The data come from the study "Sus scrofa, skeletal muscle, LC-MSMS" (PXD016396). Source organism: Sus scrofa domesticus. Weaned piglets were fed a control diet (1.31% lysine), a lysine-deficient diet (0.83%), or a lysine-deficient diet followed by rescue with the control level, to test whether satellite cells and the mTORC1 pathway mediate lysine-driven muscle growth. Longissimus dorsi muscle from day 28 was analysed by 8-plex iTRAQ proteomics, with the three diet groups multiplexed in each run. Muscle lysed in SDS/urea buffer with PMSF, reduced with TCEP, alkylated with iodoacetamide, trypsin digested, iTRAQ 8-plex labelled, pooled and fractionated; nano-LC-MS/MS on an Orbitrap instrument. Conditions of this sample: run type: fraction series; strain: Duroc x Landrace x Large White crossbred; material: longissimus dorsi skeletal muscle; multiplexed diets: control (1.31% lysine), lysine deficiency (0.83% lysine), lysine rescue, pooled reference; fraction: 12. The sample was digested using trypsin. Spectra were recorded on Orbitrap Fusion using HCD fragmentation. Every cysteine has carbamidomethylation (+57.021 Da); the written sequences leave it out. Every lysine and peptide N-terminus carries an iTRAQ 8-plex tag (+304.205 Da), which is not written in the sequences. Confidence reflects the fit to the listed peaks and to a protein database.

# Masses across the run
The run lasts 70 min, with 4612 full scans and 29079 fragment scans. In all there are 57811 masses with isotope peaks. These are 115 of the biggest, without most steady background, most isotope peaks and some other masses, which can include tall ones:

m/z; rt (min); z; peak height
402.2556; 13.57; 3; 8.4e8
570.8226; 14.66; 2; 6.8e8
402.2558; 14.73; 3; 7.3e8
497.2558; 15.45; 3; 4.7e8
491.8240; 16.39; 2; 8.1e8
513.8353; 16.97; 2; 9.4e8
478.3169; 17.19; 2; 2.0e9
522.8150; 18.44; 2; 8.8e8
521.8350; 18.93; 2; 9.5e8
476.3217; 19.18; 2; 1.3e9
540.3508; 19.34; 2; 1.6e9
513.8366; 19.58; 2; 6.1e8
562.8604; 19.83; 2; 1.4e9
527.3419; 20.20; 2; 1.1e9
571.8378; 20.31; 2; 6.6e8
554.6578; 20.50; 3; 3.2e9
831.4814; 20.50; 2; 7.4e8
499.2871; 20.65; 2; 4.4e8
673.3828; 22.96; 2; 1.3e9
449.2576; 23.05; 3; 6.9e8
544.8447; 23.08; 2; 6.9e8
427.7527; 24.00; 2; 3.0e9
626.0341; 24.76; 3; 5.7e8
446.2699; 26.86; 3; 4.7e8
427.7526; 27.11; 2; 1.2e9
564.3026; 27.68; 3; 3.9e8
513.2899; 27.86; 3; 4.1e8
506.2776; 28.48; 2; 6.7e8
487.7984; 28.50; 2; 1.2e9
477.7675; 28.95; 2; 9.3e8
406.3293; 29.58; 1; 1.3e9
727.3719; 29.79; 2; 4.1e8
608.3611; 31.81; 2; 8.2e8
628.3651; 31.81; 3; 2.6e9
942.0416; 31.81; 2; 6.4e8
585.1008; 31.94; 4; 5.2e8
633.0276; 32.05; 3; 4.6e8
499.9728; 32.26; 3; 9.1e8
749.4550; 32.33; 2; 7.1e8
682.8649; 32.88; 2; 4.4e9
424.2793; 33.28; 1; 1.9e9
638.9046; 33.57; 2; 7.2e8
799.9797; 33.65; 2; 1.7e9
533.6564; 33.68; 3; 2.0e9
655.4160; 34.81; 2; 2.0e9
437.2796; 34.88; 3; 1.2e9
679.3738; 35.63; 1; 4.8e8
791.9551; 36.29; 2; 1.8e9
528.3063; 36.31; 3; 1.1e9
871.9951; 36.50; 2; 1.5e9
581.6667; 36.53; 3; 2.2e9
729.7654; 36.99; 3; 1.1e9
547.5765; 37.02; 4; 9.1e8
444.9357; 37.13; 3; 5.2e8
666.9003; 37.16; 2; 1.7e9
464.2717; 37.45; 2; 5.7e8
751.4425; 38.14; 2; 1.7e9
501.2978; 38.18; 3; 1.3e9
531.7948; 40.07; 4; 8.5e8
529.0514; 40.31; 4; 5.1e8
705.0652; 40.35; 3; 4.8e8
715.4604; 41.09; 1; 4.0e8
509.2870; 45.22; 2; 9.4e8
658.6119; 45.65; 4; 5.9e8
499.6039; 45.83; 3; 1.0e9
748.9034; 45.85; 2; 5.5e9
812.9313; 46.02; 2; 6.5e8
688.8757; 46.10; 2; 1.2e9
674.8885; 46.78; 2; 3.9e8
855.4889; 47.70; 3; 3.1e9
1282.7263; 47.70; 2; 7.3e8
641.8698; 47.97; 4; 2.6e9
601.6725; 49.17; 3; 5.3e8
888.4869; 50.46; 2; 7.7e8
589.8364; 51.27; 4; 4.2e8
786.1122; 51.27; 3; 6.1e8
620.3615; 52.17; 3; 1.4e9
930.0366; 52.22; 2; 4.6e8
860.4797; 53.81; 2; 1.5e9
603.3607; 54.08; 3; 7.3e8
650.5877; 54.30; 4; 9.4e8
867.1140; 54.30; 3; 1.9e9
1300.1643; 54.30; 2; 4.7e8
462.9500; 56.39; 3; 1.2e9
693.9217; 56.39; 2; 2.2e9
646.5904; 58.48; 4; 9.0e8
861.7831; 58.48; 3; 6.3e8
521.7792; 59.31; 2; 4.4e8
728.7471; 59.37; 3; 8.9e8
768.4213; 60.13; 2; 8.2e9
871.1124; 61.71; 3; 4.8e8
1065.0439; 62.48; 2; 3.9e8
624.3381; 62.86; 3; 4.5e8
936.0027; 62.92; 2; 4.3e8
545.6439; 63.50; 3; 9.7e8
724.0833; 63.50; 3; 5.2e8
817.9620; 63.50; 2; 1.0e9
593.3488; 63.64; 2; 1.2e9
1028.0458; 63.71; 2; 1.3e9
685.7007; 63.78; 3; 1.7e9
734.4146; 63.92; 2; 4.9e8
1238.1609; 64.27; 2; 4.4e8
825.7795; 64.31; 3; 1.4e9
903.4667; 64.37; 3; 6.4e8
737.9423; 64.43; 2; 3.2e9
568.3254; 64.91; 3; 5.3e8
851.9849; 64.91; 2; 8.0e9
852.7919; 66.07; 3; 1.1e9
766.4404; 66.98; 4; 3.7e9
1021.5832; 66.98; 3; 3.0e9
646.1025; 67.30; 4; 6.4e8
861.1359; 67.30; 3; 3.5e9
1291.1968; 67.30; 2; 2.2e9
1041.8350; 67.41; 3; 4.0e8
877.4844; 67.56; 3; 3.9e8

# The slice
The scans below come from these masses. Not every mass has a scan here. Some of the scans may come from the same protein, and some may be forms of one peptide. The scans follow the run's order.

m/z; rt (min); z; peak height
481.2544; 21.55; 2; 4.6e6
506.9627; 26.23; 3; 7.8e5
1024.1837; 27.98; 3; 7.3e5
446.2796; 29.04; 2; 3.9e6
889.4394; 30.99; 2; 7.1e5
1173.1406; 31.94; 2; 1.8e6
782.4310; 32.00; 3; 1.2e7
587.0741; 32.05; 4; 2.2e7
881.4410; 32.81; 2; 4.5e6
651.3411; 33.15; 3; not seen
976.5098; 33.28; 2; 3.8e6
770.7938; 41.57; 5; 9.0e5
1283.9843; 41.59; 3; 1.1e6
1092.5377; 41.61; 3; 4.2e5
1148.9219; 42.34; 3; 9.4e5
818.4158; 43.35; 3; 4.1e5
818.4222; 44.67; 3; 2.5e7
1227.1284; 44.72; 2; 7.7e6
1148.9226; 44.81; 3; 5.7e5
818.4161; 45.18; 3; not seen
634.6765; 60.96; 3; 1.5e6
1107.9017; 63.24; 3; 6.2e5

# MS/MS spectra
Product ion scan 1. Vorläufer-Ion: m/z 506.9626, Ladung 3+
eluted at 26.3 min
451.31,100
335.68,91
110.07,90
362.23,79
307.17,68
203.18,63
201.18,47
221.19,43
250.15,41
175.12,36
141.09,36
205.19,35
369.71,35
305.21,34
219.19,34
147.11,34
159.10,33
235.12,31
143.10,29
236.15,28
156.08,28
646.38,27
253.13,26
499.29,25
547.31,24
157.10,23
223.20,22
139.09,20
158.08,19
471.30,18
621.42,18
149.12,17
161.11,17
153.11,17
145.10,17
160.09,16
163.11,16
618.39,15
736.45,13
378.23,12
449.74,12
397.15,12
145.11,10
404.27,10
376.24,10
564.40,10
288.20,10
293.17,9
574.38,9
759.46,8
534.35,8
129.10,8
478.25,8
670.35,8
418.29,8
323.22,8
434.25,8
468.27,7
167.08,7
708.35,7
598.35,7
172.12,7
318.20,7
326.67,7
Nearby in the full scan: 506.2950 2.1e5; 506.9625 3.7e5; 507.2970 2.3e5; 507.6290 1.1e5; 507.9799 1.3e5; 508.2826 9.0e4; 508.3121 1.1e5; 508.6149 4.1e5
Annotated peaks: y1 +K = 451.31; y2 +L = 564.40; y3 +G = 621.42; y4 +D = 736.45; b1 +G = 362.23; b2 +H = 499.29; b2++ = 250.15; b3++ +N = 307.17; b4 +G = 670.35; b4++ = 335.68; b6++ +LD = 449.74; b7++ +G = 478.25; b4-H2O++ = 326.67; a2 = 471.30; immonium H = 110.07; tag ion = 305.21
Ranked matches:
- GHNGLDGLK, 0.99

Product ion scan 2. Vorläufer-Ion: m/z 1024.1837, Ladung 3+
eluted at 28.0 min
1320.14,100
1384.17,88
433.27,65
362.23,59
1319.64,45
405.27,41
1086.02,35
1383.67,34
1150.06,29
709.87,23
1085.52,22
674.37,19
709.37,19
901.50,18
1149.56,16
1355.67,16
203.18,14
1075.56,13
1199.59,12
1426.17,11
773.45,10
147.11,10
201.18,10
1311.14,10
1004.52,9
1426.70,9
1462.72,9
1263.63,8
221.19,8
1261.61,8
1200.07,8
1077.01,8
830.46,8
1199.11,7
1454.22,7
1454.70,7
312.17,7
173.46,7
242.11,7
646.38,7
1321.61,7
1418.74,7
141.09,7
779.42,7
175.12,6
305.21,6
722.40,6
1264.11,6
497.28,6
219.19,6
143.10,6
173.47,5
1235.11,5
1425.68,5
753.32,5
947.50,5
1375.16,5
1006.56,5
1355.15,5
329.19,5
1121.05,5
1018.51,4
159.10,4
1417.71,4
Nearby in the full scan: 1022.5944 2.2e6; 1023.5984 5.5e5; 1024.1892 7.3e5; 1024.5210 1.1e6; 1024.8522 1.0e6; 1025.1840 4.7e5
Annotated peaks: y1 +R = 175.12; y3 +GP = 329.19; y5 +PA = 497.28; y8 +PAG = 722.40; y9 +G = 779.42; y11 +PA = 947.50; y12 +G = 1004.52; y13 +A = 1075.56; y15 +GE = 1261.61; y16 +R = 1417.71; y16++ = 709.37; y25++ = 1085.52; y26++ +A = 1121.05; y27++ +G = 1149.56; y28++ +V = 1199.11; y31++ +P[Oxidation]GA = 1319.64; y32++ +A = 1355.15; b1 +G = 362.23; b2 +A = 433.27; b5 +P[Oxidation]GA = 674.37; b6 +V = 773.45; b7 +G = 830.46; b8 +A = 901.50; y3-NH3 = 312.17; y25-NH3++ = 1077.01; y31-NH3++ = 1311.14; a2 = 405.27; a5 = 646.38; p-NH3+++ = 1018.51; int(AP[Oxidation]G) = 242.11; y16++ iso1 = 709.87; y25++ iso1 = 1086.02; y27++ iso1 = 1150.06; y31++ iso1 = 1320.14
Ranked matches:
- GAP[Oxidation]GAVGAP[Oxidation]GPAGANGDRGEAGPAGPAGPAGPR, 0.65

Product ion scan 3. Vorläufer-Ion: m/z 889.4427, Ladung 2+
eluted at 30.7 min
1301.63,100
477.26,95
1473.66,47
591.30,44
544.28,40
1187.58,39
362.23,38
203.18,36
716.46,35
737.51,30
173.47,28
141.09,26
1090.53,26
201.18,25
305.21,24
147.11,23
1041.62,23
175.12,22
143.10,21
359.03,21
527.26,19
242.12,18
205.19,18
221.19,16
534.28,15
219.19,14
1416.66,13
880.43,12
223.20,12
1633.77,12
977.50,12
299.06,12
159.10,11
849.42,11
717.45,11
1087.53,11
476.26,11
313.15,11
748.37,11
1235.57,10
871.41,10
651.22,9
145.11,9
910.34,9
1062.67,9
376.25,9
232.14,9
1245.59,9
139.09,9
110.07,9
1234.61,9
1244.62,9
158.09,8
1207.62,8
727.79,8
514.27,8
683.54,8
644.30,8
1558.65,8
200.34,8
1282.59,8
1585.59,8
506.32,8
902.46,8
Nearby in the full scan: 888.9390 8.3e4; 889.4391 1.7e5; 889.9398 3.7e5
Annotated peaks: y1 +R = 175.12; y2 +G = 232.14; y6 = 544.28; y8 +GF = 748.37; y9 +T = 849.42; y12 +P[Oxidation]GA = 1090.53; y13 +P = 1187.58; y14 +G = 1244.62; y15 +G = 1301.63; y16 +D = 1416.66; b1 +G = 362.23; b2 +D = 477.26; b3 +G = 534.28; b4 +G = 591.30; b10 = 1087.53; b11 +F = 1234.61; y1-NH3 = 158.09; y6-NH3 = 527.26; y10-H2O = 902.46; p-H2O++ = 880.43; int(P[Oxidation]GA) = 242.12; int(P[Oxidation]GAA) = 313.15
Ranked matches:
- GDGGPP[Oxidation]GATGFP[Oxidation]GAAGR, 0.70

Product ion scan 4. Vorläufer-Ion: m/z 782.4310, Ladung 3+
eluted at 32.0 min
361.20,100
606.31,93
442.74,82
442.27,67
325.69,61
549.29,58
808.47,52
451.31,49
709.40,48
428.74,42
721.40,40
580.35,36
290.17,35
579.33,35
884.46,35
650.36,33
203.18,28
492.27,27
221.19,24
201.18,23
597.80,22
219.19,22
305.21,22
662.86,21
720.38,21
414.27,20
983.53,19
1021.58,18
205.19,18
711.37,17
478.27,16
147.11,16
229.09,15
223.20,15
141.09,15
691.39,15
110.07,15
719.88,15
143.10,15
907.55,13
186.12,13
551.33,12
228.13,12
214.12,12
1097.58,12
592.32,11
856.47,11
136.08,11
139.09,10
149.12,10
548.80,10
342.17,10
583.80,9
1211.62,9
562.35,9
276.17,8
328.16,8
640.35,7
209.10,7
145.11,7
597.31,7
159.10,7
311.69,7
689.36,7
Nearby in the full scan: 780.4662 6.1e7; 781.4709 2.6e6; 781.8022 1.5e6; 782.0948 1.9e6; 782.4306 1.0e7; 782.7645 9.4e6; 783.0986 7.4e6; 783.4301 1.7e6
Annotated peaks: y1 +K = 451.31; y2 +E = 580.35; y3 +E = 709.40; y4 +V = 808.47; y6 +NV = 1021.58; b1 +H = 442.27; b2 +H = 579.33; b2++ = 290.17; b3 +A = 650.36; b3++ = 325.69; b4 +A = 721.40; b4++ = 361.20; b5 +Y = 884.46; b5++ = 442.74; b6 +V = 983.53; b6++ = 492.27; b7 +N = 1097.58; b7++ = 549.29; b8 +N = 1211.62; b8++ = 606.31; b9++ +L = 662.86; b10++ +N = 719.88; y2-H2O = 562.35; y3-H2O = 691.39; b8-H2O++ = 597.31; b8-NH3++ = 597.80; b10-NH3++ = 711.37; a1 = 414.27; a2 = 551.33; a5 = 856.47; int(VN-CO) = 186.12; int(HA) = 209.10; int(VN) = 214.12; int(NL) = 228.13; int(NN) = 229.09; int(VNN) = 328.16; int(NNL) = 342.17; immonium H = 110.07; immonium Y = 136.08; b10++ iso1 = 720.38
Ranked matches:
- HHAAYVNNLNVVEEK, 0.99

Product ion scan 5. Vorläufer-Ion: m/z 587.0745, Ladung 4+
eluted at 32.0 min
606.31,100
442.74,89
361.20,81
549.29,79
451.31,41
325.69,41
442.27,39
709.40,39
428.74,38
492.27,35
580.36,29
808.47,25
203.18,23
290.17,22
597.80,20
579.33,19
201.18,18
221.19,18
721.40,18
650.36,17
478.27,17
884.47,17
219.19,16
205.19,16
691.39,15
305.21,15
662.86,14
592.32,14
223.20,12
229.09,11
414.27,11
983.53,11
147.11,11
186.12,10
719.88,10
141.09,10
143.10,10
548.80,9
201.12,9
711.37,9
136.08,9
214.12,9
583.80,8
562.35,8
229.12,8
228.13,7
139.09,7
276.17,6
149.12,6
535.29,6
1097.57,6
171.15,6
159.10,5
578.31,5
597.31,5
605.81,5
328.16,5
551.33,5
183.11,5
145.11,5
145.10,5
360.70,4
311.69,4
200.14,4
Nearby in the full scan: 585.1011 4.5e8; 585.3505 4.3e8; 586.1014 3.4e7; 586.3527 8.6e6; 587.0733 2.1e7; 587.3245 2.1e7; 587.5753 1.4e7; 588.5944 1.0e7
The same neutral mass as scan 4, at another charge and at about the same time. The peaks in common include that scan's b7++, b8++, b9++, b10++, y1, y2, y3 and y4.
Annotated peaks: y1 +K = 451.31; y2 +E = 580.36; y3 +E = 709.40; y4 +V = 808.47; b1 +H = 442.27; b2 +H = 579.33; b2++ = 290.17; b3 +A = 650.36; b3++ = 325.69; b4 +A = 721.40; b4++ = 361.20; b5 +Y = 884.47; b5++ = 442.74; b6 +V = 983.53; b6++ = 492.27; b7 +N = 1097.57; b7++ = 549.29; b8++ +N = 606.31; b9++ +L = 662.86; b10++ +N = 719.88; y2-H2O = 562.35; y3-H2O = 691.39; b8-H2O++ = 597.31; b8-NH3++ = 597.80; b10-NH3++ = 711.37; a1 = 414.27; a2 = 551.33; int(VN-CO) = 186.12; int(NL-CO) = 200.14; int(VE-CO) = 201.12; int(VN) = 214.12; int(NL) = 228.13; int(NN) = 229.09; int(VE) = 229.12; int(VNN) = 328.16; immonium Y = 136.08
Ranked matches:
- HHAAYVNNLNVVEEK, 0.99

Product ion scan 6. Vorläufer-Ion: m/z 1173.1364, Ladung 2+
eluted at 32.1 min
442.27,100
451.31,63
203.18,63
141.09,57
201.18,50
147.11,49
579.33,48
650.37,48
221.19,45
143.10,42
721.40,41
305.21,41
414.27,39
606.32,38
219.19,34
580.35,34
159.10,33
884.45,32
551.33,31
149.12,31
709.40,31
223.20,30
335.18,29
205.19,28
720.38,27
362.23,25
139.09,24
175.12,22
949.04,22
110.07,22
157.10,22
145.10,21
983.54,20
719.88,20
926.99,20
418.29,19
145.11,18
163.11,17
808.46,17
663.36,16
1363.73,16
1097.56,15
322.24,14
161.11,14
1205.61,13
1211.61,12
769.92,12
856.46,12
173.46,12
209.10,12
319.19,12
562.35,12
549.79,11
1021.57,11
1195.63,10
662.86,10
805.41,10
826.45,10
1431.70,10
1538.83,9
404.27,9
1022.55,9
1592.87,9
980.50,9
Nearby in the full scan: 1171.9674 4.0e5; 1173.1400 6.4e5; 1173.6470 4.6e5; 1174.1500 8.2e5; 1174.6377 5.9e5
Same neutral mass as scan 5, at another charge and at about the same time. Recurring here: that scan's b7, b8++, b9++, b10++, y1, y2, y3 and y4.
Annotated peaks: y1 +K = 451.31; y2 +E = 580.35; y3 +E = 709.40; y4 +V = 808.46; y6 +NV = 1021.57; b1 +H = 442.27; b2 +H = 579.33; b3 +A = 650.37; b4 +A = 721.40; b5 +Y = 884.45; b6 +V = 983.54; b7 +N = 1097.56; b8 +N = 1211.61; b8++ = 606.32; b9++ +L = 662.86; b10++ +N = 719.88; y2-H2O = 562.35; a1 = 414.27; a2 = 551.33; immonium H = 110.07; b9++ iso1 = 663.36; b10++ iso1 = 720.38
Ranked matches:
- HHAAYVNNLNVVEEK, 0.99

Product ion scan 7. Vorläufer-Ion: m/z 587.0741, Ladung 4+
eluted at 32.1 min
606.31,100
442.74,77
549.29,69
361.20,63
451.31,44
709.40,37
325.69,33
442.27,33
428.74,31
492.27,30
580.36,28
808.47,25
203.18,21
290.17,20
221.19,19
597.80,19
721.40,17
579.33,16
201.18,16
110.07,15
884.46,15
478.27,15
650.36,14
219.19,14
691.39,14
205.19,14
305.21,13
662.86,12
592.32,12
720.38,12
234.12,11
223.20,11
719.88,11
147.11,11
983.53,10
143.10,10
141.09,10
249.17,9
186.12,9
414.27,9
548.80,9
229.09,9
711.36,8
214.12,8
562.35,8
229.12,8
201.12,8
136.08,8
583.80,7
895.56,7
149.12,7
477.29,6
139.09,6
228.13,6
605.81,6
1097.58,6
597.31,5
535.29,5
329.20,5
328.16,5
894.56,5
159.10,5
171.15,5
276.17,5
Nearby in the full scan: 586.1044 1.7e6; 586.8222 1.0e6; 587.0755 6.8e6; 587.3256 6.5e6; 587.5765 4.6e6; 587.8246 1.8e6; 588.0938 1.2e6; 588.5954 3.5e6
The same precursor as scan 5 and at about the same time. Shared peaks include that scan's b7++, b8++, b9++, b10++, y1, y2, y3 and y4.
Annotated peaks: y1 +K = 451.31; y2 +E = 580.36; y3 +E = 709.40; y4 +V = 808.47; b1 +H = 442.27; b2 +H = 579.33; b2++ = 290.17; b3 +A = 650.36; b3++ = 325.69; b4 +A = 721.40; b4++ = 361.20; b5 +Y = 884.46; b5++ = 442.74; b6 +V = 983.53; b6++ = 492.27; b7 +N = 1097.58; b7++ = 549.29; b8++ +N = 606.31; b9++ +L = 662.86; b10++ +N = 719.88; y2-H2O = 562.35; y3-H2O = 691.39; b8-H2O++ = 597.31; b8-NH3++ = 597.80; b10-NH3++ = 711.36; a1 = 414.27; int(VN-CO) = 186.12; int(VE-CO) = 201.12; int(VN) = 214.12; int(NL) = 228.13; int(NN) = 229.09; int(VE) = 229.12; int(VNN) = 328.16; immonium H = 110.07; immonium Y = 136.08; b10++ iso1 = 720.38
Ranked matches:
- HHAAYVNNLNVVEEK, 0.99

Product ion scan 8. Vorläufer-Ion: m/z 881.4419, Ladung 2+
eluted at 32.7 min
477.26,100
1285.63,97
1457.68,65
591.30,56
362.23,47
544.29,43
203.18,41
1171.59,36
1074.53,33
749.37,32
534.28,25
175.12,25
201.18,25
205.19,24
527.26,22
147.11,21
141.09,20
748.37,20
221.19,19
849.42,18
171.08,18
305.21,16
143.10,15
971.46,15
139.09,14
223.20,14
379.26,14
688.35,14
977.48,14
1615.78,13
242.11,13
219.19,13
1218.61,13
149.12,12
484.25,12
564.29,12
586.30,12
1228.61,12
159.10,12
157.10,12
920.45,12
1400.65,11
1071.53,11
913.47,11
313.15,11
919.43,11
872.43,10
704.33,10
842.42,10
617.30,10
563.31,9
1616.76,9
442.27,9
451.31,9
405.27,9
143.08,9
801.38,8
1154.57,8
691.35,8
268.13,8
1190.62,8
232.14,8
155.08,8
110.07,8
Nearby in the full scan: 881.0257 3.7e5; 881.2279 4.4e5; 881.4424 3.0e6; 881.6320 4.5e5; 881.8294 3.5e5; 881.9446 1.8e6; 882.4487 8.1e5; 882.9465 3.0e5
Annotated peaks: y1 +R = 175.12; y2 +G = 232.14; y6 = 544.29; y7 +F = 691.35; y8 +G = 748.37; y9 +T = 849.42; y10 +A = 920.45; y11 +G = 977.48; y12 +P = 1074.53; y13 +P = 1171.59; y13++ = 586.30; y14 +G = 1228.61; y15 +G = 1285.63; y16 +D = 1400.65; b1 +G = 362.23; b2 +D = 477.26; b3 +G = 534.28; b4 +G = 591.30; b5 +P = 688.35; b7 +PG = 842.42; b8 +A = 913.47; b10 +TG = 1071.53; b11 +F = 1218.61; y6-NH3 = 527.26; y13-NH3 = 1154.57; a4 = 563.31; p-H2O++ = 872.43; int(AA) = 143.08; int(GP) = 155.08; int(P[Oxidation]G) = 171.08; int(P[Oxidation]GA) = 242.11; int(P[Oxidation]GAA) = 313.15
Ranked matches:
- GDGGPPGATGFP[Oxidation]GAAGR, 0.70

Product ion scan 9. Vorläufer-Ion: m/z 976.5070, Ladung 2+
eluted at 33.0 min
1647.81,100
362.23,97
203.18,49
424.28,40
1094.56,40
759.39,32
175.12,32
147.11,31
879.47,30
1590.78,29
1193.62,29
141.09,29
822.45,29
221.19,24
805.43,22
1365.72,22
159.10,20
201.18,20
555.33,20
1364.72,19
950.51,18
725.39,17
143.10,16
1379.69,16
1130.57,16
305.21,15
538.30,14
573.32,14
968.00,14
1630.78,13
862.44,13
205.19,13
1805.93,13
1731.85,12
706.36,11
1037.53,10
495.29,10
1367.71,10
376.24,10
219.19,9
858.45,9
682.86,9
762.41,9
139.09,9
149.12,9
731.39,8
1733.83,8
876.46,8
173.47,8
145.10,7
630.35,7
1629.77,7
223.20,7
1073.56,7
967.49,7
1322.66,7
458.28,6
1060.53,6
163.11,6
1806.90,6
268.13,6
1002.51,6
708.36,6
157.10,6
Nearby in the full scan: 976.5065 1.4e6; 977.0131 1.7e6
Annotated peaks: y1 +R = 175.12; y4 +P[Oxidation]GL = 458.28; y5 +P = 555.33; y7 +P[Oxidation]G = 725.39; y8 +P = 822.45; y9 +G = 879.47; y10 +A = 950.51; y11 +S = 1037.53; y12 +G = 1094.56; y13 +V = 1193.62; y14 +E = 1322.66; y15 +G = 1379.69; y17 +PN = 1590.78; b1 +G = 362.23; b3 +PN = 573.32; b4 +G = 630.35; b5 +E = 759.39; b6 +V = 858.45; b8 +GS = 1002.51; b9 +A = 1073.56; b10 +G = 1130.57; y5-NH3 = 538.30; y7-NH3 = 708.36; y8-NH3 = 805.43; y9-NH3 = 862.44; b16-NH3 = 1647.81; a5 = 731.39; p-H2O++ = 967.49; p-NH3++ = 968.00; int(VG) = 157.10; int(GPP[Oxidation]) = 268.13
Ranked matches:
- GPNGEVGSAGPP[Oxidation]GPP[Oxidation]GLR, 0.70

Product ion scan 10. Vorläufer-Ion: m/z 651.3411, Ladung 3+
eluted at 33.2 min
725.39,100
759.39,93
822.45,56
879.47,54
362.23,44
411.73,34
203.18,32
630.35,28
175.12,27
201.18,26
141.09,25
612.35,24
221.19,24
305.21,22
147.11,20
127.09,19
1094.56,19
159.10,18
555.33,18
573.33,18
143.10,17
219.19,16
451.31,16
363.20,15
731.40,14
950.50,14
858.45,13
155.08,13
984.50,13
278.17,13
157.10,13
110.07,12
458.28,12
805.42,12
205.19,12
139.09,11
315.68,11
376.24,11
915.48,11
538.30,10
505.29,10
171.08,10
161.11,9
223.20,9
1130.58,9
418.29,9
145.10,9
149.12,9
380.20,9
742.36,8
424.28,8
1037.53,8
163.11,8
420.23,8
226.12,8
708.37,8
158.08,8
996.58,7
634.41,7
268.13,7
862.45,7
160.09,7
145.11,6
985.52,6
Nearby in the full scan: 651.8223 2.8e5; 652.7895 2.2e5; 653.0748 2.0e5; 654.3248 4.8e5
Annotated peaks: y1 +R = 175.12; y4 +P[Oxidation]GL = 458.28; y5 +P = 555.33; y5++ = 278.17; y6 +G = 612.35; y7 +P[Oxidation] = 725.39; y7++ = 363.20; y8 +P = 822.45; y8++ = 411.73; y9 +G = 879.47; y10 +A = 950.50; y11 +S = 1037.53; y12 +G = 1094.56; b1 +G = 362.23; b3 +PN = 573.33; b4 +G = 630.35; b5 +E = 759.39; b6 +V = 858.45; b7 +G = 915.48; b10 +SAG = 1130.58; y5-NH3 = 538.30; y7-NH3 = 708.37; y8-NH3 = 805.42; y9-NH3 = 862.45; b5-NH3 = 742.36; b8-H2O = 984.50; a5 = 731.40; int(GP-CO) = 127.09; int(GP) = 155.08; int(VG) = 157.10; int(P[Oxidation]G) = 171.08; int(AGP) = 226.12; int(GPP[Oxidation]) = 268.13
Ranked matches:
- GPNGEVGSAGPP[Oxidation]GPP[Oxidation]GLR, 0.75

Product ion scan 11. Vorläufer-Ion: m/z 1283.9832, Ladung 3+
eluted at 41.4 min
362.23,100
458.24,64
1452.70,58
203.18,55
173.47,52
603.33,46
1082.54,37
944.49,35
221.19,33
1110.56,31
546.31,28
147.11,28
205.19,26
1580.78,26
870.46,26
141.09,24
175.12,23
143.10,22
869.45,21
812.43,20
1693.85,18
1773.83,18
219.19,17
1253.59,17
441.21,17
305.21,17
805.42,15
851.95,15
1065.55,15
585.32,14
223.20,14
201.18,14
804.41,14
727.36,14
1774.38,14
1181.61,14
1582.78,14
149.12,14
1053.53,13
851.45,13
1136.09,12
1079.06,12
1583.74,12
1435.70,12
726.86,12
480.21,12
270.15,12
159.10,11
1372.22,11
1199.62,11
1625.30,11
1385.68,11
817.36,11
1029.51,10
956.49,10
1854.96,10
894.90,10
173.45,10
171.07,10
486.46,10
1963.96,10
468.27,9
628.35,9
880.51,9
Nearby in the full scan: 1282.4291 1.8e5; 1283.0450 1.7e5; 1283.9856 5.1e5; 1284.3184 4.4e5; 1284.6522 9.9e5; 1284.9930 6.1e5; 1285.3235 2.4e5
Annotated peaks: y1 +R = 175.12; y4 +PGE = 458.24; y8 = 812.43; y9 +G = 869.45; y10 +S = 956.49; y11 +P = 1053.53; y12 +G = 1110.56; y13 +A = 1181.61; y16 +P[Oxidation]GT = 1452.70; y16++ = 726.86; y18 +GA = 1580.78; y19 +L = 1693.85; b1 +G = 362.23; b3 +PS = 546.31; b4 +G = 603.33; b7 +PP[Oxidation]G = 870.46; b12++ = 851.45; b14++ +GE = 944.49; b16++ +P[Oxidation]G = 1029.51; b17++ +V = 1079.06; b20++ +LGA = 1199.62; y4-NH3 = 441.21; y16-NH3 = 1435.70; b4-H2O = 585.32; int(P[Oxidation]G) = 171.07; int(P[Oxidation]GV) = 270.15; y16++ iso1 = 727.36; b12++ iso1 = 851.95
Ranked matches:
- GPSGPP[Oxidation]GP[Oxidation]DGNKGEP[Oxidation]GVLGAP[Oxidation]GTAGPSGPSGLPGER, 0.70

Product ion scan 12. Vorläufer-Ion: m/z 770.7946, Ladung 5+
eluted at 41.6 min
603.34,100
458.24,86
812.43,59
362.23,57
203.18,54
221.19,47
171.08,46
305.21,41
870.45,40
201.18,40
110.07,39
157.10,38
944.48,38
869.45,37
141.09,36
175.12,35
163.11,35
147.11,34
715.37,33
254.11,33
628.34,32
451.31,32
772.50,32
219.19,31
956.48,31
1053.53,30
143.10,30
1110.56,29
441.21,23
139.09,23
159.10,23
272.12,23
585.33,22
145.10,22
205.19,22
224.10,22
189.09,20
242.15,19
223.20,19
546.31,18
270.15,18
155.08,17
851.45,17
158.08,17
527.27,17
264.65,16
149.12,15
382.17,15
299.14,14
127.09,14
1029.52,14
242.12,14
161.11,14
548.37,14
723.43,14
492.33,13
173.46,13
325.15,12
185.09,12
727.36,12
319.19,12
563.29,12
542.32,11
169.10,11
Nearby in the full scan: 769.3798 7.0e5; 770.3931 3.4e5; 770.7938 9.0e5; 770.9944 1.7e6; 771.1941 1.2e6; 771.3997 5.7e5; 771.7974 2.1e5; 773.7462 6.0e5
Annotated peaks: y1 +R = 175.12; y4 +PGE = 458.24; y6 +GL = 628.34; y7 +S = 715.37; y8 +P = 812.43; y9 +G = 869.45; y10 +S = 956.48; y11 +P = 1053.53; y11++ = 527.27; y12 +G = 1110.56; b1 +G = 362.23; b3 +PS = 546.31; b4 +G = 603.34; b7 +PP[Oxidation]G = 870.45; b12++ = 851.45; b14++ +GE = 944.48; b16++ +P[Oxidation]G = 1029.52; y4-NH3 = 441.21; b4-H2O = 585.33; int(GP-CO) = 127.09; int(GP) = 155.08; int(GV) = 157.10; int(P[Oxidation]G) = 171.08; int(PS) = 185.09; int(PSG-H2O) = 224.10; int(PSG) = 242.12; int(LGA) = 242.15; int(P[Oxidation]GT-H2O) = 254.11; int(P[Oxidation]GV) = 270.15; int(P[Oxidation]GT) = 272.12; int(GAP[Oxidation]G) = 299.14; int(GPP[Oxidation]G) = 325.15
Ranked matches:
- GPSGPP[Oxidation]GP[Oxidation]DGNKGEP[Oxidation]GVLGAP[Oxidation]GTAGPSGPSGLPGER, 0.35

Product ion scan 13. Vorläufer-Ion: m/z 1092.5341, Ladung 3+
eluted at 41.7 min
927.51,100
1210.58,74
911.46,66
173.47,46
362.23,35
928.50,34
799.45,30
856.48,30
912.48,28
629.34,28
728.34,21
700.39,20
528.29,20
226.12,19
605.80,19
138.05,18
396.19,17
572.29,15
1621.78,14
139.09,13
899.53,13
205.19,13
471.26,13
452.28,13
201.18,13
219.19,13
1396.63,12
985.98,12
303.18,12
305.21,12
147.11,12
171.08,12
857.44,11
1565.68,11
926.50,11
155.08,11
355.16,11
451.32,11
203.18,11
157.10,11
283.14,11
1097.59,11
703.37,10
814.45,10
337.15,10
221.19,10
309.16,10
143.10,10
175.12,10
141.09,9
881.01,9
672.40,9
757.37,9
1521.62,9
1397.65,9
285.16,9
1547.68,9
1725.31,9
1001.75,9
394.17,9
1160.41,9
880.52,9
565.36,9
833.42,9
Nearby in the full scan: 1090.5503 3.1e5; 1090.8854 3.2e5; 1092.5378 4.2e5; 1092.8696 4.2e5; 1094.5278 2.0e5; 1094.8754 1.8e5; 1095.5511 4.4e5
Annotated peaks: y1 +R = 175.12; y3 +GA = 303.18; y5 +PA = 471.26; y6 +G = 528.29; y10 = 911.46; y13 +P[Oxidation]GE = 1210.58; y13++ = 605.80; y15 +GE = 1396.63; y18 +GPA = 1621.78; b1 +G = 362.23; b4 +PP[Oxidation]G = 629.34; b5 +A = 700.39; b6 +V = 799.45; b7 +G = 856.48; b8 +A = 927.51; b10 +P[Oxidation]G = 1097.59; y17-NH3 = 1547.68; int(GP) = 155.08; int(VG) = 157.10; int(P[Oxidation]G) = 171.08; int(PQ) = 226.12; int(GAVG) = 285.16; tag ion = 305.21
Ranked matches:
- GPP[Oxidation]GAVGAP[Oxidation]GPQGFQGPAGEP[Oxidation]GEPGQTGPAGAR, 0.35

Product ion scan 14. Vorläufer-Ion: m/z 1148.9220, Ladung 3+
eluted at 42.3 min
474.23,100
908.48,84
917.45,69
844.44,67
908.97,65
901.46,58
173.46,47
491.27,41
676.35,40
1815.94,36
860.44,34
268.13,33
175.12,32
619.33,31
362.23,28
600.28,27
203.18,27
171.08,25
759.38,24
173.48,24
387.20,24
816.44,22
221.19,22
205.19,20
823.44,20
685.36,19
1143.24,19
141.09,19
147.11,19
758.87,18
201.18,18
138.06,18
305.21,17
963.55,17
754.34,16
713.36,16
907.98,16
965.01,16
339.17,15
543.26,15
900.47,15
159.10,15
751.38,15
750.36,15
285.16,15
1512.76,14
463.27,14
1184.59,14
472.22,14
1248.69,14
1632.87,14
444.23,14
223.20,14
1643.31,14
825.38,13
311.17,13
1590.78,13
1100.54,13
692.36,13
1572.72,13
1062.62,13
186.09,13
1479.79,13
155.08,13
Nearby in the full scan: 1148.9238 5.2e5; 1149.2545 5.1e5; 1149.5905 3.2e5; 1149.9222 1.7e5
Annotated peaks: y1 +R = 175.12; y4 +P[Oxidation]GE = 474.23; y6 +GK = 963.55; y7 +V = 1062.62; y9 +GE = 1248.69; y14++ = 823.44; y16 +P[Oxidation]G = 1815.94; y16++ = 908.48; y17++ +L = 965.01; b1 +G = 362.23; b2 +E = 491.27; b3 +Q = 619.33; b4 +G = 676.35; b6 +PA = 844.44; b7 +G = 901.46; b10 +P[Oxidation]P[Oxidation]G = 1184.59; a6 = 816.44; p-NH3+++ = 1143.24; int(P[Oxidation]GP) = 268.13; int(PAGP[Oxidation]) = 339.17
Ranked matches:
- GEQGPAGP[Oxidation]P[Oxidation]GFQGLP[Oxidation]GPAGTAGEVGKP[Oxidation]GER, 0.55
- GEQGP[Oxidation]AGPP[Oxidation]GFQGLP[Oxidation]GPAGTAGEVGKP[Oxidation]GER, 0.15

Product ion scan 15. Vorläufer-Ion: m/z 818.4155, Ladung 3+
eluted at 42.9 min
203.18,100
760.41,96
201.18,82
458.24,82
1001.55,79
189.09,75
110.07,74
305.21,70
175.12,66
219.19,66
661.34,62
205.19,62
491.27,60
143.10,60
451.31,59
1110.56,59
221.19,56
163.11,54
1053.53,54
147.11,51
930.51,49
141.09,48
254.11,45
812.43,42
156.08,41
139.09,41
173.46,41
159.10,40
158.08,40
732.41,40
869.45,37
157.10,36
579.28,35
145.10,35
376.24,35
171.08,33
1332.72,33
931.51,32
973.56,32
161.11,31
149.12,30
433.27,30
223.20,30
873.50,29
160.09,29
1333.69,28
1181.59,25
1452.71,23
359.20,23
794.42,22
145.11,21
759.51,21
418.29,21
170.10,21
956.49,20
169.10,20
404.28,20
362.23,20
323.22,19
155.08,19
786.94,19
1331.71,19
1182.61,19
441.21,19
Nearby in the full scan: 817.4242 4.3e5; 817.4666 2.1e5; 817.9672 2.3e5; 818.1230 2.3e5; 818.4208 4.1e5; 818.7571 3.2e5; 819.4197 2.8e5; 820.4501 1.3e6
Annotated peaks: y1 +R = 175.12; y4 +PGE = 458.24; y8 = 812.43; y9 +G = 869.45; y10 +S = 956.49; y11 +P = 1053.53; y12 +G = 1110.56; y13 +A = 1181.59; y16 +P[Oxidation]GT = 1452.71; b1 +G = 362.23; b2 +E = 491.27; b4 +P[Oxidation]G = 661.34; b5 +V = 760.41; b6 +L = 873.50; b7 +G = 930.51; b8 +A = 1001.55; y4-NH3 = 441.21; y8-H2O = 794.42; a5 = 732.41; a8 = 973.56
Ranked matches:
- GEP[Oxidation]GVLGAP[Oxidation]GTAGPSGPSGLPGER, 0.75

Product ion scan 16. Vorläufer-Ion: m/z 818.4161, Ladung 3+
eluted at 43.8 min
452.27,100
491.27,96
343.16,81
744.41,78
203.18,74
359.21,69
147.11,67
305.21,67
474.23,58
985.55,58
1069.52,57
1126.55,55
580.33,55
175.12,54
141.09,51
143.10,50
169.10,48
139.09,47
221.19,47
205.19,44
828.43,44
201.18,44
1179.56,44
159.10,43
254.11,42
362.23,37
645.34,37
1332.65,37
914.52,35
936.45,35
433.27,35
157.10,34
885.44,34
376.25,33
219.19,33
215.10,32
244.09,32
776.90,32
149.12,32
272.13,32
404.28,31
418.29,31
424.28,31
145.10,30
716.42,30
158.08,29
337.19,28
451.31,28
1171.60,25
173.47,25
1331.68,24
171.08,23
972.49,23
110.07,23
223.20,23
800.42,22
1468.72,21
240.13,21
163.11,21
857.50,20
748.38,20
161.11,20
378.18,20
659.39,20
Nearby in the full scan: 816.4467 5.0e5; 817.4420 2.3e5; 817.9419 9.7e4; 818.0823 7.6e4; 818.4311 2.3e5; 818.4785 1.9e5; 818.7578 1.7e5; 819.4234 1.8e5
Annotated peaks: y1 +R = 175.12; y4 +P[Oxidation]GE = 474.23; y8 = 828.43; y9 +G = 885.44; y10 +S = 972.49; y11 +P = 1069.52; y12 +G = 1126.55; y16 = 1468.72; b1 +G = 362.23; b2 +E = 491.27; b4 +PG = 645.34; b5 +V = 744.41; b6 +L = 857.50; b7 +G = 914.52; b8 +A = 985.55; y13-H2O = 1179.56; int(P[Oxidation]GT-H2O) = 254.11; int(P[Oxidation]GT) = 272.13; int(AP[Oxidation]GT) = 343.16
Ranked matches:
- GEPGVLGAP[Oxidation]GTAGPSGPSGLP[Oxidation]GER, 0.70

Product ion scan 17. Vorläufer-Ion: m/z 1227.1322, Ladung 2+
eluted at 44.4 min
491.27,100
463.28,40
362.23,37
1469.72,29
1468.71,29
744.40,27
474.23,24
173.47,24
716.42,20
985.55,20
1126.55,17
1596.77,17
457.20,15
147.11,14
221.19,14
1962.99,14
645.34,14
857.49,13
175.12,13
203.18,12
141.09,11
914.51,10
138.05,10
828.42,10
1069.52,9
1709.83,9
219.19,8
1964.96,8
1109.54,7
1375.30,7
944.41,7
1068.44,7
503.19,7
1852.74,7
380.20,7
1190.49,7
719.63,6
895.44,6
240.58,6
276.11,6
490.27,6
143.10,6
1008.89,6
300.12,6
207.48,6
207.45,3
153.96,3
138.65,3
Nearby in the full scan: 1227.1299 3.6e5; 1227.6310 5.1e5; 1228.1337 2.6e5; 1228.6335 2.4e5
Annotated peaks: y1 +R = 175.12; y4 +P[Oxidation]GE = 474.23; y8 = 828.42; y11 +PSG = 1069.52; y12 +G = 1126.55; y16 = 1468.71; y18 +GA = 1596.77; y19 +L = 1709.83; y22 +PGV = 1962.99; b1 +G = 362.23; b2 +E = 491.27; b4 +PG = 645.34; b5 +V = 744.40; b6 +L = 857.49; b7 +G = 914.51; b8 +A = 985.55; y4-NH3 = 457.20; y12-NH3 = 1109.54; a2 = 463.28; a5 = 716.42; int(P[Oxidation]GE) = 300.12; y16 iso1 = 1469.72
Ranked matches:
- GEPGVLGAP[Oxidation]GTAGPSGPSGLP[Oxidation]GER, 0.70

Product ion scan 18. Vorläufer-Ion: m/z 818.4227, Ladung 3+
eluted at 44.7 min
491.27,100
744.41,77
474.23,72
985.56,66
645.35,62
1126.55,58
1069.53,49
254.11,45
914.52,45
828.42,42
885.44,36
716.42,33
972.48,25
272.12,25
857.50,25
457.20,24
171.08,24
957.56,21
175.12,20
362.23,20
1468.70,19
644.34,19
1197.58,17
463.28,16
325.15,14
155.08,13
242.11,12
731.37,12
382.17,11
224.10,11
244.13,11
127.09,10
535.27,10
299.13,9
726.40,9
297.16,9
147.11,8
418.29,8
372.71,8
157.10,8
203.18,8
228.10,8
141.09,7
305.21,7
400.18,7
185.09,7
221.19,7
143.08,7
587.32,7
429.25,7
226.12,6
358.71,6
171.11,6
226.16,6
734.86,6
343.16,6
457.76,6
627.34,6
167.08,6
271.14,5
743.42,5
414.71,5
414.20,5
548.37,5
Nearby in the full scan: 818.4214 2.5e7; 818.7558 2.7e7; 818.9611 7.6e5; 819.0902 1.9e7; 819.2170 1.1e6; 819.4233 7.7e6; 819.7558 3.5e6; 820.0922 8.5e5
Annotated peaks: y1 +R = 175.12; y4 +P[Oxidation]GE = 474.23; y5 +L = 587.32; y6 +G = 644.34; y7 +S = 731.37; y8 +P = 828.42; y8++ = 414.71; y9 +G = 885.44; y10 +S = 972.48; y11 +P = 1069.53; y11++ = 535.27; y12 +G = 1126.55; y13 +A = 1197.58; y16 +P[Oxidation]GT = 1468.70; y16++ = 734.86; b2 +GE = 491.27; b4 +PG = 645.35; b5 +V = 744.41; b6 +L = 857.50; b7 +G = 914.52; b8 +A = 985.56; y4-NH3 = 457.20; b4-H2O = 627.34; b5-H2O = 726.40; a2 = 463.28; a5 = 716.42; a8 = 957.56; int(PG-CO) = 127.09; int(P[Oxidation]G-CO) = 143.08; int(PG) = 155.08; int(GV) = 157.10; int(P[Oxidation]G) = 171.08; int(LG) = 171.11; int(AP[Oxidation]) = 185.09; int(AGP) = 226.12; int(GAP[Oxidation]) = 242.11; int(P[Oxidation]GT-H2O) = 254.11; int(P[Oxidation]GT) = 272.12; int(GAP[Oxidation]G) = 299.13; int(AP[Oxidation]GT) = 343.16; int(P[Oxidation]GTAG) = 400.18
Ranked matches:
- GEPGVLGAP[Oxidation]GTAGPSGPSGLP[Oxidation]GER, 0.70

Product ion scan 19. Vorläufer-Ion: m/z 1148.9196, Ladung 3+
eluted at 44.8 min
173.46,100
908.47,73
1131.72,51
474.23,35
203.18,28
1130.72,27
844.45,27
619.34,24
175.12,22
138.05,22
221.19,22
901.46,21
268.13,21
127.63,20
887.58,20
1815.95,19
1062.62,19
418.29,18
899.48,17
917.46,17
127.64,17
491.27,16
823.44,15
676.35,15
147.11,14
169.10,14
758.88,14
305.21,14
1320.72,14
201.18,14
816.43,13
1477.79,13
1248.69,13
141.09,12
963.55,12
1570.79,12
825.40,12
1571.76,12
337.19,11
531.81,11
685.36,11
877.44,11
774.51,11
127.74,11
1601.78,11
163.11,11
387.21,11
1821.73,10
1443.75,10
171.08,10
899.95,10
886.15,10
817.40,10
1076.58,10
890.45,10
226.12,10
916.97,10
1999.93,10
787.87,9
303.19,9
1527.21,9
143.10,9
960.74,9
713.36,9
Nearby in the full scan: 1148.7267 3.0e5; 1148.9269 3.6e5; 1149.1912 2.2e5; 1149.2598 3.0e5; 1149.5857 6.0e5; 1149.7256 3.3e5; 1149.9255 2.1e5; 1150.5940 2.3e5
Annotated peaks: y1 +R = 175.12; y4 +P[Oxidation]GE = 474.23; y6 +GK = 963.55; y7 +V = 1062.62; y7++ = 531.81; y9 +GE = 1248.69; y12 +GTA = 1477.79; y14++ +PA = 823.44; y16 +P[Oxidation]G = 1815.95; y16++ = 908.47; b2 +GE = 491.27; b3 +Q = 619.34; b4 +G = 676.35; b6 +PA = 844.45; b7 +G = 901.46; y16-H2O++ = 899.48; y16-NH3++ = 899.95; int(GPA) = 226.12; int(P[Oxidation]GP) = 268.13
Ranked matches:
- GEQGPAGP[Oxidation]P[Oxidation]GFQGLP[Oxidation]GPAGTAGEVGKP[Oxidation]GER, 0.35

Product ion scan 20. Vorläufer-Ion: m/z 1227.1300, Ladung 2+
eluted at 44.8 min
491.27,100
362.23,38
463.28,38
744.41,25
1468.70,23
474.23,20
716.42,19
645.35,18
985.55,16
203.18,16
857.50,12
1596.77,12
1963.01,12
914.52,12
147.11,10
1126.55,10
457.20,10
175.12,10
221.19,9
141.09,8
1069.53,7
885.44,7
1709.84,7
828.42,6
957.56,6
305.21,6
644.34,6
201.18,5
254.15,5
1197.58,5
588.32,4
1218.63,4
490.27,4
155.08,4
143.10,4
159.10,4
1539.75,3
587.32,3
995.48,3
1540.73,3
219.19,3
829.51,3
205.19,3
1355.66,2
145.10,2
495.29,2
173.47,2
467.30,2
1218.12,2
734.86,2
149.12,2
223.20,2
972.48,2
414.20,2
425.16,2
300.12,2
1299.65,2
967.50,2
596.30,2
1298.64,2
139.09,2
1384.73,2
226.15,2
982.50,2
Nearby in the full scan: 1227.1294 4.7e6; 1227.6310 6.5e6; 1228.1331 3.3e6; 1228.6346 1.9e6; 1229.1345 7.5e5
Annotated peaks: y1 +R = 175.12; y4 +P[Oxidation]GE = 474.23; y5 +L = 587.32; y6 +G = 644.34; y8 +PS = 828.42; y9 +G = 885.44; y10 +S = 972.48; y11 +P = 1069.53; y12 +G = 1126.55; y13 +A = 1197.58; y14 +T = 1298.64; y15 +G = 1355.66; y16 +P[Oxidation] = 1468.70; y16++ = 734.86; y17 +A = 1539.75; y18 +G = 1596.77; y19 +L = 1709.84; y22 +PGV = 1963.01; b1 +G = 362.23; b2 +E = 491.27; b3 +P = 588.32; b4 +G = 645.35; b5 +V = 744.41; b6 +L = 857.50; b7 +G = 914.52; b8 +A = 985.55; b13 = 1384.73; y4-NH3 = 457.20; a2 = 463.28; a5 = 716.42; a8 = 957.56; p-H2O++ = 1218.12; p-NH3++ = 1218.63; int(PG) = 155.08; int(PGV) = 254.15; int(P[Oxidation]GE) = 300.12; int(PGVLGA) = 495.29; y14 iso1 = 1299.65
Ranked matches:
- GEPGVLGAP[Oxidation]GTAGPSGPSGLP[Oxidation]GER, 0.75

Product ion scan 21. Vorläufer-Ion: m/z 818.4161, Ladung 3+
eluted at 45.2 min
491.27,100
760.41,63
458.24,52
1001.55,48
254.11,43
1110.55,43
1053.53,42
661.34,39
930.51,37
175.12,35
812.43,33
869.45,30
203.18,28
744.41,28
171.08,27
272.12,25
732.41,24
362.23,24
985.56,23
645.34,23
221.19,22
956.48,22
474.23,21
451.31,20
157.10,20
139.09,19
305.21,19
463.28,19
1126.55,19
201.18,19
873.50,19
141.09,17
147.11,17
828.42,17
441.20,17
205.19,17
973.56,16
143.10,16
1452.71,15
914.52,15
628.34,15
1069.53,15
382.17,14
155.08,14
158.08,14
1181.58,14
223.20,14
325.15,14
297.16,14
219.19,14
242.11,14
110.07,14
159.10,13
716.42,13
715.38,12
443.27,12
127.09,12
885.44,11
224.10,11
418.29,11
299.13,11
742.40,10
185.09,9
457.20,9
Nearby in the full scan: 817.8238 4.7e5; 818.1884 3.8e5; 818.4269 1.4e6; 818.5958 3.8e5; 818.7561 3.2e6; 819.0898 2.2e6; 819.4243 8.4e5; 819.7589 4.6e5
Annotated peaks: y1 +R = 175.12; y4 +PGE = 458.24; y6 +GL = 628.34; y7 +S = 715.38; y8 +P = 812.43; y9 +G = 869.45; y10 +S = 956.48; y11 +P = 1053.53; y12 +G = 1110.55; y13 +A = 1181.58; y16 +P[Oxidation]GT = 1452.71; b2 +GE = 491.27; b4 +P[Oxidation]G = 661.34; b5 +V = 760.41; b6 +L = 873.50; b7 +G = 930.51; b8 +A = 1001.55; y4-NH3 = 441.20; b5-H2O = 742.40; a2 = 463.28; a5 = 732.41; a8 = 973.56; int(GP-CO) = 127.09; int(GP) = 155.08; int(GV) = 157.10; int(P[Oxidation]G) = 171.08; int(AP[Oxidation]) = 185.09; int(GAP[Oxidation]) = 242.11; int(P[Oxidation]GT-H2O) = 254.11; int(P[Oxidation]GT) = 272.12; int(GAP[Oxidation]G) = 299.13
Ranked matches:
- GEP[Oxidation]GVLGAP[Oxidation]GTAGPSGPSGLPGER, 0.75

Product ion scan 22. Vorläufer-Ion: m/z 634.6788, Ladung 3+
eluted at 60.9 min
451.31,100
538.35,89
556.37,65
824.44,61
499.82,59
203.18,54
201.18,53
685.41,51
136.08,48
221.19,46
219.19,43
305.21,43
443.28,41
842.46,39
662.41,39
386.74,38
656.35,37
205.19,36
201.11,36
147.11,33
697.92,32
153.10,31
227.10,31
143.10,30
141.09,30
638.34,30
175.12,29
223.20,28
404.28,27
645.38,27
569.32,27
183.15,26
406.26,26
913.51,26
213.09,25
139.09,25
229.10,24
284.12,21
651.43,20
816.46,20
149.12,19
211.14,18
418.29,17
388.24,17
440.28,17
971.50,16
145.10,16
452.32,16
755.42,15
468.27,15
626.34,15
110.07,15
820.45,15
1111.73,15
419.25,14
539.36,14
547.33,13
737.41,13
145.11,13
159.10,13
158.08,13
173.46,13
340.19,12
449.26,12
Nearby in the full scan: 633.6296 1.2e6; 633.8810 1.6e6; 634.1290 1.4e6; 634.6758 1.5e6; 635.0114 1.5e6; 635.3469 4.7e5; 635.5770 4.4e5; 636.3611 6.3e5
Annotated peaks: y1 +K = 451.31; y2 +S = 538.35; y3 +F = 685.41; y4 +M = 816.46; y5 +P = 913.51; b1 +T = 406.26; b2 +Y = 569.32; b3 +S = 656.35; b4 +V = 755.42; b5 +S = 842.46; b3-H2O = 638.34; b4-H2O = 737.41; b5-H2O = 824.44; b6-H2O = 971.50; immonium Y = 136.08; tag ion = 305.21
Ranked matches:
- TYSVSFPMFSK, 0.99

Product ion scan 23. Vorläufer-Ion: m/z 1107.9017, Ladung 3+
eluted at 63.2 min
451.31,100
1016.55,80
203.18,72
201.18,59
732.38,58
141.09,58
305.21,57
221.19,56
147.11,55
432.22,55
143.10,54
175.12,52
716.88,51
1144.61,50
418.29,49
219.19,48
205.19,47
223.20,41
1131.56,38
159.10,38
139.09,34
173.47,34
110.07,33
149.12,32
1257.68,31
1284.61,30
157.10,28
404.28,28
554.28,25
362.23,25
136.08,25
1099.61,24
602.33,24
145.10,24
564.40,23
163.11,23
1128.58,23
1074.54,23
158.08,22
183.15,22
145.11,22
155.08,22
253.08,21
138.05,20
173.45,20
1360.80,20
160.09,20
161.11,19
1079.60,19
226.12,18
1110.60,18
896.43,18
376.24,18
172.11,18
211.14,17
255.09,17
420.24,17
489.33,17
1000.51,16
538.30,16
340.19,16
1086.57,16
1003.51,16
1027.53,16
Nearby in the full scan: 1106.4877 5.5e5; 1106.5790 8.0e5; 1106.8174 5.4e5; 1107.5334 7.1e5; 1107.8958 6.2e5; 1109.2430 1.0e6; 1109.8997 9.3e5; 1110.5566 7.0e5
Annotated peaks: y1 +R = 175.12; y3++ +GS = 160.09; y4 +P[Oxidation] = 432.22; y6 +GL = 602.33; y10 = 1016.55; y12 +GA = 1144.61; y13 +L = 1257.68; b1 +G = 362.23; b5 = 732.38; b8 +P[Oxidation]GT = 1003.51; b9 +A = 1074.54; b10 +G = 1131.56; int(AGP) = 226.12
Ranked matches:
- GPSGEP[Oxidation]GTAGPP[Oxidation]GTP[Oxidation]GPQGILGAPGFLGLP[Oxidation]GSR, 0.30

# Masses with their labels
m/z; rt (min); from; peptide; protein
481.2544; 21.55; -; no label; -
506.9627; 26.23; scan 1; GHNGLDGLK; COL1A2
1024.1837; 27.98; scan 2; GAP[Oxidation]GAVGAP[Oxidation]GPAGANGDRGEAGPAGPAGPAGPR (uncertain); COL1A2, if the peptide is right
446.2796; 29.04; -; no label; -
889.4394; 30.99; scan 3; GDGGPP[Oxidation]GATGFP[Oxidation]GAAGR (uncertain); COL1A2, if the peptide is right
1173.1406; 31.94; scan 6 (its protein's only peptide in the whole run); HHAAYVNNLNVVEEK; Superoxide dismutase [Mn], mitochondrial (A0A8D1ST60) (rests on one peptide)
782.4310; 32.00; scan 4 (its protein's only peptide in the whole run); HHAAYVNNLNVVEEK; Superoxide dismutase [Mn], mitochondrial (A0A8D1ST60) (rests on one peptide)
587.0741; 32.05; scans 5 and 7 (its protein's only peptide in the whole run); HHAAYVNNLNVVEEK; Superoxide dismutase [Mn], mitochondrial (A0A8D1ST60) (rests on one peptide)
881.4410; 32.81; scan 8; GDGGPPGATGFP[Oxidation]GAAGR (uncertain); COL1A2, if the peptide is right
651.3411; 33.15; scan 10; GPNGEVGSAGPP[Oxidation]GPP[Oxidation]GLR (uncertain); COL1A2, if the peptide is right
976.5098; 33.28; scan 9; GPNGEVGSAGPP[Oxidation]GPP[Oxidation]GLR (uncertain); COL1A2, if the peptide is right
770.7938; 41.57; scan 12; GPSGPP[Oxidation]GP[Oxidation]DGNKGEP[Oxidation]GVLGAP[Oxidation]GTAGPSGPSGLPGER (only a guess); COL1A2, if the peptide is right
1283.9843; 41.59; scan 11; GPSGPP[Oxidation]GP[Oxidation]DGNKGEP[Oxidation]GVLGAP[Oxidation]GTAGPSGPSGLPGER (uncertain); COL1A2, if the peptide is right
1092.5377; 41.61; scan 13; GPP[Oxidation]GAVGAP[Oxidation]GPQGFQGPAGEP[Oxidation]GEPGQTGPAGAR (only a guess); COL1A2, if the peptide is right
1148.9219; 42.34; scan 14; GEQGPAGP[Oxidation]P[Oxidation]GFQGLP[Oxidation]GPAGTAGEVGKP[Oxidation]GER (uncertain); COL1A2, if the peptide is right
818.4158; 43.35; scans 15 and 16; GEP[Oxidation]GVLGAP[Oxidation]GTAGPSGPSGLPGER (uncertain); COL1A2, if the peptide is right
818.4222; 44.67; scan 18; GEPGVLGAP[Oxidation]GTAGPSGPSGLP[Oxidation]GER (uncertain); COL1A2, if the peptide is right
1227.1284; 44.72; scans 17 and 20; GEPGVLGAP[Oxidation]GTAGPSGPSGLP[Oxidation]GER (uncertain); COL1A2, if the peptide is right
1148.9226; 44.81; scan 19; GEQGPAGP[Oxidation]P[Oxidation]GFQGLP[Oxidation]GPAGTAGEVGKP[Oxidation]GER (only a guess); COL1A2, if the peptide is right
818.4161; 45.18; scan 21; GEP[Oxidation]GVLGAP[Oxidation]GTAGPSGPSGLPGER (uncertain); COL1A2, if the peptide is right
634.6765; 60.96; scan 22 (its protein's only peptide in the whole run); TYSVSFPMFSK; Glutathione peroxidase (A0A8D1GJ17) (rests on one peptide)
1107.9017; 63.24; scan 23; GPSGEP[Oxidation]GTAGPP[Oxidation]GTP[Oxidation]GPQGILGAPGFLGLP[Oxidation]GSR (only a guess); COL1A2, if the peptide is right